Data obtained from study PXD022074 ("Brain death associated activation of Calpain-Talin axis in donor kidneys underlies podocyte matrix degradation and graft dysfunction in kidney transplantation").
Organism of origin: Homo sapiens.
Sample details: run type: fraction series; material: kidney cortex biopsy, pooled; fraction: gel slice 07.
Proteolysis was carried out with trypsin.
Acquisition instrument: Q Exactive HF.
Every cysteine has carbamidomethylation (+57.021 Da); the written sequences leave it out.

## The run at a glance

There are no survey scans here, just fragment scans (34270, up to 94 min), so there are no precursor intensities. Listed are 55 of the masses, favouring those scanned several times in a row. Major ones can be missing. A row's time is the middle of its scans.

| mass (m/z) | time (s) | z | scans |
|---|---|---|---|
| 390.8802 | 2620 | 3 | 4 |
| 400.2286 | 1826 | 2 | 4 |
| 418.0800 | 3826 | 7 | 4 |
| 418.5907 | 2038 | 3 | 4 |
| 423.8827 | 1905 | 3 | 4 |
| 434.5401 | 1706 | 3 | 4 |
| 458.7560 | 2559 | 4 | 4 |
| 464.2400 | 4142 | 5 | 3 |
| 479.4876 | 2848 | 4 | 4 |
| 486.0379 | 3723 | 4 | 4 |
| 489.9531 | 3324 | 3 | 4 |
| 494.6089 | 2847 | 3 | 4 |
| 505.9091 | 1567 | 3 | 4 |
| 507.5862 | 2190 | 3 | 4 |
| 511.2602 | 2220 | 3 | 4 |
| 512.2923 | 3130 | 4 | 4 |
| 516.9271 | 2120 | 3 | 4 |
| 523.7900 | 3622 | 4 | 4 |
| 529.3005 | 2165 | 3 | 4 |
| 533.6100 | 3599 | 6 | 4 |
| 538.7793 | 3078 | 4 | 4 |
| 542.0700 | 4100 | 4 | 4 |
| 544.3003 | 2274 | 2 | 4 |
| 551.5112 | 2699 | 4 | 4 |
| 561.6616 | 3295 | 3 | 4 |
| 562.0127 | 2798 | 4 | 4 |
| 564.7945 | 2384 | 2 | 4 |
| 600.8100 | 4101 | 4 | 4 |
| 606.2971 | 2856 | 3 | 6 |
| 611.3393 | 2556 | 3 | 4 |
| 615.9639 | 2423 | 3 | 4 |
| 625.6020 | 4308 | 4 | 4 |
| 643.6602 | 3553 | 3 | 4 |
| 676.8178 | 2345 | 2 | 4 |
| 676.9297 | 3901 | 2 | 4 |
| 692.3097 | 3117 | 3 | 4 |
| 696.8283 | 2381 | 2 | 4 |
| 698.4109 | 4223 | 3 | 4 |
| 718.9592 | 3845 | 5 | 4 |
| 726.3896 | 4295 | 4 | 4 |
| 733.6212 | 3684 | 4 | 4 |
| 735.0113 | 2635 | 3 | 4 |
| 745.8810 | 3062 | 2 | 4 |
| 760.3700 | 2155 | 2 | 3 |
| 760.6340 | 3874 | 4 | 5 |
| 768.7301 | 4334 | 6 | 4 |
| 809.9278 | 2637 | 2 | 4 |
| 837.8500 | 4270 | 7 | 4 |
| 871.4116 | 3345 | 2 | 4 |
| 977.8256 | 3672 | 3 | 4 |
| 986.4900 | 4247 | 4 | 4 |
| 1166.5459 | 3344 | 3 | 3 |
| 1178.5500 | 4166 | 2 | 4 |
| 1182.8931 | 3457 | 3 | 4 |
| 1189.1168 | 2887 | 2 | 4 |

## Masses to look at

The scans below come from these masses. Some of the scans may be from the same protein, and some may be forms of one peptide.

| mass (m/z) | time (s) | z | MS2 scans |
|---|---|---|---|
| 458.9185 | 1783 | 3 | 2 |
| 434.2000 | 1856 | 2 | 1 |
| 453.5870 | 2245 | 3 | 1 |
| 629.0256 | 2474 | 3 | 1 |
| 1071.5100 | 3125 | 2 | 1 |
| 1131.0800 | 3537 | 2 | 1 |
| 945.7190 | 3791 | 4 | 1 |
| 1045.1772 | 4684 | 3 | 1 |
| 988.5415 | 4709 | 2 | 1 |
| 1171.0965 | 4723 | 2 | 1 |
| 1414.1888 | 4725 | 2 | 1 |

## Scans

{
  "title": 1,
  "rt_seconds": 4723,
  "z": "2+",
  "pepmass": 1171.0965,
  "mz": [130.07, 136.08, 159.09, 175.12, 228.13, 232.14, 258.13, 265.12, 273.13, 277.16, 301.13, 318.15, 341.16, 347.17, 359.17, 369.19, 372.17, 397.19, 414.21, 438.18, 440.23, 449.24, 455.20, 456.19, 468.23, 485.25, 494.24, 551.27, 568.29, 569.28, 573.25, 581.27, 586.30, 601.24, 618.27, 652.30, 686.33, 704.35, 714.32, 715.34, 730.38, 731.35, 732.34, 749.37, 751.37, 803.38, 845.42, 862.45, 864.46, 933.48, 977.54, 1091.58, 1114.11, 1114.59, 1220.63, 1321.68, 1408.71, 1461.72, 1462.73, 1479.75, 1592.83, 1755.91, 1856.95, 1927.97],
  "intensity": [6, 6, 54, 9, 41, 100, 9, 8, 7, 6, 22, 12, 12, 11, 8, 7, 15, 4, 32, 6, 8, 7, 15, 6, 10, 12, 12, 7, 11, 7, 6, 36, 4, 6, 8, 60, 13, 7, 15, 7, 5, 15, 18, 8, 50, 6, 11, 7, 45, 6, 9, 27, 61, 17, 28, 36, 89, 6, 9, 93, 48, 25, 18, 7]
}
Sequence: LNWATYLASTENIIVASFDGR - 0.99
Source protein: Dipeptidyl peptidase 4 (DPP4, P27487)
Fragment matches: imm. Y 136.08, imm. W 159.09, y1 175.12, b2 228.13, y2 232.14, int WA 258.13, int TY 265.12, int NW-CO 273.13, int YL 277.16, int NW 301.13, int WAT-H2O 341.16, y3 347.17, int WAT 359.17, int NWA 372.17, b3-NH3 397.19, b3 414.21, int ATYL 449.24, b4-NH3 468.23, b4 485.25, y4 494.24, b5-H2O 568.29, y5 581.27, b5 586.30, y6 652.30, b6-H2O 731.35, b6-NH3 732.34, b6 749.37, y7 751.37, b7-NH3 845.42, b7 862.45, y8 864.46, b8 933.48, y9 977.54, y10 1091.58, y11 1220.63, y12 1321.68, y13 1408.71, y14-H2O 1461.72, y14-NH3 1462.73, y14 1479.75, y15 1592.83, y17 1856.95, y18 1927.97

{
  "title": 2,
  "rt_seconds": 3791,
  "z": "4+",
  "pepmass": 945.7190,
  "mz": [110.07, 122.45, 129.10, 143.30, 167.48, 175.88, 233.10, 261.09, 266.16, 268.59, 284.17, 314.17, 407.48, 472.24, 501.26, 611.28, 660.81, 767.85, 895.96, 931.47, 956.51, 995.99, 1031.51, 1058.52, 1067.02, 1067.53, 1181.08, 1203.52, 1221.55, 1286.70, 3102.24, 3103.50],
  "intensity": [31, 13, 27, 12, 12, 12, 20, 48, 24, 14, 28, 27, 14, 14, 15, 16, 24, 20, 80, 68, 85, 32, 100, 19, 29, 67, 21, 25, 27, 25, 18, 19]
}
Sequence: EMIESMKEGSVVVDLAAEAGGNFETTKPGELYIHK - 0.90
Source protein: NAD(P) transhydrogenase, mitochondrial (NNT, Q13423)
Fragment matches: imm. H 110.07, y1-H2O 129.10, a2 233.10, b2 261.09, y2 284.17, int VVD 314.17, b11++ 611.28, b12++ 660.81, b14++ 767.85, y16++ 895.96, y17++ 931.47, y8 956.51, y18++ 995.99, y19++ 1031.51, y20-NH3++ 1058.52, y20++ 1067.02, y20++ 13C 1067.53, y22++ 1181.08, b11-H2O 1203.52, b11 1221.55, y11 1286.70

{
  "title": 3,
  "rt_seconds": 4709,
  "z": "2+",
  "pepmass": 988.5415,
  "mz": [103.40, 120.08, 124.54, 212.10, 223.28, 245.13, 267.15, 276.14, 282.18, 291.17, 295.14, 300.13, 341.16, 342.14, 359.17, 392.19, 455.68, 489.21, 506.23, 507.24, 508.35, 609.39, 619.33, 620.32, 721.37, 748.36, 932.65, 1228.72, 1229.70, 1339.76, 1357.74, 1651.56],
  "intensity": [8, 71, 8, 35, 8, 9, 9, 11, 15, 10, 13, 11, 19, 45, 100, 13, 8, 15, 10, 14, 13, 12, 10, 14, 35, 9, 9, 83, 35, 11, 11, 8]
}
Sequence: NPFFLEPAIIITITDGSK - 0.99
Source protein: Integrator complex subunit 6 (INTS6, Q9UL03)
Fragment matches: imm. F 120.08, b2 212.10, int PF 245.13, int FF-CO 267.15, int PAI 282.18, y3 291.17, int FF 295.14, b3-H2O 341.16, b3-NH3 342.14, b3 359.17, int PFF 392.19, b4-NH3 489.21, b4 506.23, y5 507.24, int PAIII 508.35, int PAIIIT 609.39, b5 619.33, y6 620.32, y7 721.37, b6 748.36, y12 1228.72, y13-H2O 1339.76, y13 1357.74

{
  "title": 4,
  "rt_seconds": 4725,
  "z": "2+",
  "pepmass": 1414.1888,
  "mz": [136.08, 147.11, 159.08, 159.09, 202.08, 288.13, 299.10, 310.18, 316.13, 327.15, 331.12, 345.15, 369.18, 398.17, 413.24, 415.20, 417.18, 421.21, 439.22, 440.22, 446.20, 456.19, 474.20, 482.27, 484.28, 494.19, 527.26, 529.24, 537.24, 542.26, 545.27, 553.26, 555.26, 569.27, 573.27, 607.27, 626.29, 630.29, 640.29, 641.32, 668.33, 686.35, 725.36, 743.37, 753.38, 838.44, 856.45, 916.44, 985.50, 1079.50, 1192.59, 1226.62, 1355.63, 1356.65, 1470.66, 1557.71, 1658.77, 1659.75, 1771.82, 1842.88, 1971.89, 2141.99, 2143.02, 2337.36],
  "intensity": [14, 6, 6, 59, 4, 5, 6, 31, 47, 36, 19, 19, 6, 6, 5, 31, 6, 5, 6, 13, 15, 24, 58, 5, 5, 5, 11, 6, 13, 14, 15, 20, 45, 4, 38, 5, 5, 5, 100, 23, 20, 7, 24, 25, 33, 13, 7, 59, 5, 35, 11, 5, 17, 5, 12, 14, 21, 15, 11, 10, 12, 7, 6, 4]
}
Sequence: GTWEVIGIEALTSDYLYYISNEYK - 0.99
Source protein: Dipeptidyl peptidase 4 (DPP4, P27487)
Fragment matches: imm. Y 136.08, y1 147.11, b2 159.08, imm. W 159.09, int SN 202.08, int TW 288.13, y2 310.18, int WE 316.13, b3-H2O 327.15, int SNE 331.12, b3 345.15, int IGIE 413.24, int WEV 415.20, int TWE 417.18, y3-H2O 421.21, y3 439.22, int YLY 440.22, a4 446.20, b4-H2O 456.19, b4 474.20, int SNEY 494.19, a5 545.27, y4 553.26, b5-H2O 555.26, b5 573.27, y5 640.29, b6-H2O 668.33, b6 686.35, b7-H2O 725.36, b7 743.37, y6 753.38, b8-H2O 838.44, b8 856.45, y7 916.44, b9 985.50, y8 1079.50, y9 1192.59, y10 1355.63, y11 1470.66, y12 1557.71, y13 1658.77, y14 1771.82, y15 1842.88, y16 1971.89, y18 2141.99

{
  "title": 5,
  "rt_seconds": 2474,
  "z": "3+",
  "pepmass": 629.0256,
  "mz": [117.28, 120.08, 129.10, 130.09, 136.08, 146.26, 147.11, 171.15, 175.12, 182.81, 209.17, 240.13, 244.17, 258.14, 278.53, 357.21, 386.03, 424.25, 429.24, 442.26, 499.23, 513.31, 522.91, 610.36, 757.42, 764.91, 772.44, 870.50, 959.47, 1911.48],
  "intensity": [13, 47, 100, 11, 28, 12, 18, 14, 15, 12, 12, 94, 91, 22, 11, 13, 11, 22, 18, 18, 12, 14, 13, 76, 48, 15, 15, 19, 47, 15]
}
Sequence: GTVVMKDGKVIFPAPTPK - 0.99
Source protein: NAD(P) transhydrogenase, mitochondrial (NNT, Q13423)
Fragment matches: imm. F 120.08, y1-H2O 129.10, y1-NH3 130.09, y1 147.11, b3-H2O 240.13, y2 244.17, b3 258.14, b4 357.21, y4-H2O 424.25, int KDGK 429.24, y4 442.26, y5 513.31, y6 610.36, y7 757.42, y8 870.50

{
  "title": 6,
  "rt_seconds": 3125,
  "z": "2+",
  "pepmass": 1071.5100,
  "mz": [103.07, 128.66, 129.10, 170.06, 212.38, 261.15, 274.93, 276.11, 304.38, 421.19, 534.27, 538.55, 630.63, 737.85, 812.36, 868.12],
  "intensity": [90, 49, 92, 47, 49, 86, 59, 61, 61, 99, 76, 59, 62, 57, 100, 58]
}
Sequence: DSQSSDKQILNIYDLCNK at M+1 - 0.40; alternatively DSQSSDKQILN[Deamidated]IYDLCNK - 0.10; alternatively DSQSSDKQ[Deamidated]ILNIYDLCNK - 0.05
Source protein: Vacuolar protein sorting-associated protein 11 homolog (VPS11, Q9H270), if the peptide is right
Fragment matches, assuming the first: y1-H2O 129.10, y2 261.15, y3 421.19, y4 534.27, b13-H2O++ 737.85, y6 812.36

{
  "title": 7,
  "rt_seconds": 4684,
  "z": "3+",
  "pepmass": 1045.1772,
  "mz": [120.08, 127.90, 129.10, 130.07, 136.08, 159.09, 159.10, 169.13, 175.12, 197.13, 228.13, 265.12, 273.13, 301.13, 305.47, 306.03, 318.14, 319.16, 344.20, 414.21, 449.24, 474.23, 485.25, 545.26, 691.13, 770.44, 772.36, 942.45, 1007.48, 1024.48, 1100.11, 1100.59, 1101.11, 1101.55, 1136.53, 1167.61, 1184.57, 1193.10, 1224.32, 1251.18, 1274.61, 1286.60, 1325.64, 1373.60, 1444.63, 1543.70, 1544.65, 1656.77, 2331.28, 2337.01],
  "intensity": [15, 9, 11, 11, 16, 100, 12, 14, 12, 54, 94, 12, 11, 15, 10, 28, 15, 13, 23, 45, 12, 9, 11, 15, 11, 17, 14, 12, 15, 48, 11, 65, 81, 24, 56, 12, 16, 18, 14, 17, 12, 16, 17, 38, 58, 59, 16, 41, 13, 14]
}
Compared with scan 1, the neutral mass is about 792.33 Da heavier. Recurring here: scan 1's b2, b3 and b4. Moved by the same mass: scan 1's y2 to 1024.48 (y10 here), y5 to 1373.60 (y13 here), y6 to 1444.63 (y14 here), y7 to 1543.70 (y15 here), y8 to 1656.77 (y16 here).
Sequence: LNWATYLASTENIIVASFDGRGSGYQGDK - 0.90
Source protein: Dipeptidyl peptidase 4 (DPP4, P27487)
Fragment matches: imm. F 120.08, y1-H2O 129.10, imm. Y 136.08, imm. W 159.09, b2 228.13, int TY 265.12, int NW-CO 273.13, int NW 301.13, y3 319.16, b3 414.21, int ATYL 449.24, b4 485.25, y15++ 772.36, y18++ 942.45, y28+++ 1007.48, y10 1024.48, y22++ 1136.53, y23-NH3++ 1184.57, y23++ 1193.10, y24++ 1274.61, y13 1373.60, y14 1444.63, y15 1543.70, y16 1656.77

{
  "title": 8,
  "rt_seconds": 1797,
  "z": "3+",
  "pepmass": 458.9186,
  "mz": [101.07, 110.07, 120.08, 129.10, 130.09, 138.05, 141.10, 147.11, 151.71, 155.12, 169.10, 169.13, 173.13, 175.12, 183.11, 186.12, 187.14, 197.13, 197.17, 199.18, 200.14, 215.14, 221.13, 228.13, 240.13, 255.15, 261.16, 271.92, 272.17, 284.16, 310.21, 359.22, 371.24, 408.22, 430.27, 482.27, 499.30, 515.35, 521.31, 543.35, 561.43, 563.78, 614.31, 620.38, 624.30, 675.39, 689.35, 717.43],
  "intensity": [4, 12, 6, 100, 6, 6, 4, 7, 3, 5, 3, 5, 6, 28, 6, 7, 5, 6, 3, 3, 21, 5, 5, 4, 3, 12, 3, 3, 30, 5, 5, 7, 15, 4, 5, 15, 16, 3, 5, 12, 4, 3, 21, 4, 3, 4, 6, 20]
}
Sequence: KTTVLAM[Oxidation]DQVPR - 0.99
Source protein: NAD(P) transhydrogenase, mitochondrial (NNT, Q13423)
Fragment matches: imm. Q 101.07, y1 175.12, y3++ 186.12, y2-NH3 255.15, y2 272.17, y3 371.24, b4 430.27, y4-NH3 482.27, y4 499.30, a5 515.35, b5 543.35
Looks chimeric with: KAPVLFNK, charge 2, m/z 458.78; its peaks: y1 147.11, b2 200.14, y2 261.16, y3 408.22, y4 521.31, y5 620.38, y6 717.43

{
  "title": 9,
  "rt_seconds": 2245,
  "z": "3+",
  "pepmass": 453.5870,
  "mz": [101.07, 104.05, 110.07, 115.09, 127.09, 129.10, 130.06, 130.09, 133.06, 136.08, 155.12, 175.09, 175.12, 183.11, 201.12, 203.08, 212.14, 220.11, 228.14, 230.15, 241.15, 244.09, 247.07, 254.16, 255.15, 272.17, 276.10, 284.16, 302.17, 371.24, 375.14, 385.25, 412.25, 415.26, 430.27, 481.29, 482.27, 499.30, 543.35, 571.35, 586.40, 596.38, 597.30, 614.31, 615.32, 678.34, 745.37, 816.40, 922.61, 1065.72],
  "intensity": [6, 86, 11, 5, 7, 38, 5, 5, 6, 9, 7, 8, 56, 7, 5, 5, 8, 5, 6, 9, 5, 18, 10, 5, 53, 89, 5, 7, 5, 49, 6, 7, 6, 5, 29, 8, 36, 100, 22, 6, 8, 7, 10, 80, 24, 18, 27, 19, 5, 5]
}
Against scan 8, this peptide measures about 15.99 Da lighter. Shared peaks include scan 8's b4, b5, y1, y2, y3 and y4.
Sequence: KTTVLAMDQVPR - 0.99
Source protein: NAD(P) transhydrogenase, mitochondrial (NNT, Q13423)
Fragment matches: imm. Q 101.07, imm. M 104.05, int AM-CO 175.09, y1 175.12, int TV-H2O 183.11, int TV 201.12, int AM 203.08, b2-H2O 212.14, int QV 228.14, b2 230.15, int DQ 244.09, int MD 247.07, y2-H2O 254.16, y2-NH3 255.15, y2 272.17, int TTV-H2O 284.16, int TTV 302.17, y3 371.24, int MDQ 375.14, int TVLA 385.25, b4-H2O 412.25, int TTVL 415.26, b4 430.27, y4-H2O 481.29, y4-NH3 482.27, y4 499.30, b5 543.35, b6-H2O 596.38, y5-NH3 597.30, y6 745.37, y7 816.40

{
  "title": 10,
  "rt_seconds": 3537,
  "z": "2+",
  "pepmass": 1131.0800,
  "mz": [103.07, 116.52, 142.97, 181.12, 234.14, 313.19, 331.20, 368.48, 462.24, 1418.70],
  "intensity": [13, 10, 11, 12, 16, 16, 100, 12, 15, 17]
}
Sequence: VLEDNSALDKMLQNVQMPSK at M+1 - 0.55
Source protein: Dipeptidyl peptidase 4 (DPP4, P27487), if the peptide is right
Fragment matches: y2 234.14, y3-H2O 313.19, y3 331.20, y4 462.24, y12 1418.70

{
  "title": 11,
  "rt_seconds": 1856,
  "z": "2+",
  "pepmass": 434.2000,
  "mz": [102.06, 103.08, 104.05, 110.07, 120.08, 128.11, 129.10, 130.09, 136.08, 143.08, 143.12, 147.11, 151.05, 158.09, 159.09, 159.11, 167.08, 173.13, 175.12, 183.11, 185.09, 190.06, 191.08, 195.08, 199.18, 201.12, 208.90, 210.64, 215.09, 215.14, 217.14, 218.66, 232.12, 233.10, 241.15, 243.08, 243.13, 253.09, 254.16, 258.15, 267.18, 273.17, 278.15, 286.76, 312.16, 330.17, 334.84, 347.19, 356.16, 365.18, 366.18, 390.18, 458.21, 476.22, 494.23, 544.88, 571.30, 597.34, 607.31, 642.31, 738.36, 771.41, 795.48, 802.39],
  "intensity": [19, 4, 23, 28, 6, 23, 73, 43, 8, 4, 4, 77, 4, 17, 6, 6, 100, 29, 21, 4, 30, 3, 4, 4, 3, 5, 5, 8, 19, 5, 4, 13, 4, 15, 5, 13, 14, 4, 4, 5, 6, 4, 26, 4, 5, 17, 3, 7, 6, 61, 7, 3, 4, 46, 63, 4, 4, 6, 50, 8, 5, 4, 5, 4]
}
Sequence: EMIESMK - 0.99
Source protein: NAD(P) transhydrogenase, mitochondrial (NNT, Q13423)
Fragment matches: a1 102.06, imm. M 104.05, y1-H2O 129.10, y1-NH3 130.09, y1 147.11, int IE-CO 215.14, a2 233.10, b2-H2O 243.08, int IE 243.13, y2 278.15, int IES-H2O 312.16, int IES 330.17, b3-H2O 356.16, y3 365.18, y4-H2O 476.22, y4 494.23, y5 607.31, y6 738.36

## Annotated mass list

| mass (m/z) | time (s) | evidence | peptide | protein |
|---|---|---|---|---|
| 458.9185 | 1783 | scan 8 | KTTVLAM[Oxidation]DQVPR | NNT |
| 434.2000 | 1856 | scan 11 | EMIESMK | NNT |
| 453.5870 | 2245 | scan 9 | KTTVLAMDQVPR | NNT |
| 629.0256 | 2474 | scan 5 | GTVVMKDGKVIFPAPTPK | NNT |
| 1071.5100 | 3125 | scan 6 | DSQSSDKQILNIYDLCNK at M+1 (only a guess) | VPS11, if the peptide is right |
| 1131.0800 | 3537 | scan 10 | VLEDNSALDKMLQNVQMPSK at M+1 (uncertain) | DPP4, if the peptide is right |
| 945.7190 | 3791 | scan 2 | EMIESMKEGSVVVDLAAEAGGNFETTKPGELYIHK | NNT |
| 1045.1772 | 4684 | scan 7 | LNWATYLASTENIIVASFDGRGSGYQGDK | DPP4 |
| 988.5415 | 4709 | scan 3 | NPFFLEPAIIITITDGSK | INTS6 |
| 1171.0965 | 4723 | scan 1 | LNWATYLASTENIIVASFDGR | DPP4 |
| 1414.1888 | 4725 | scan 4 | GTWEVIGIEALTSDYLYYISNEYK | DPP4 |

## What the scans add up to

- Scans 1, 4 and 7: 3 peptides of Dipeptidyl peptidase 4 (DPP4, P27487). These scans cover residues 400-423 and 561-589 of its 766 residues. Scan 10 may belong here too.
- Scans 2, 5, 8, 9 and 11: 4 peptides of NAD(P) transhydrogenase, mitochondrial (NNT, Q13423). These scans cover residues 171-182, 332-366 and 425-442 of its 1086 residues.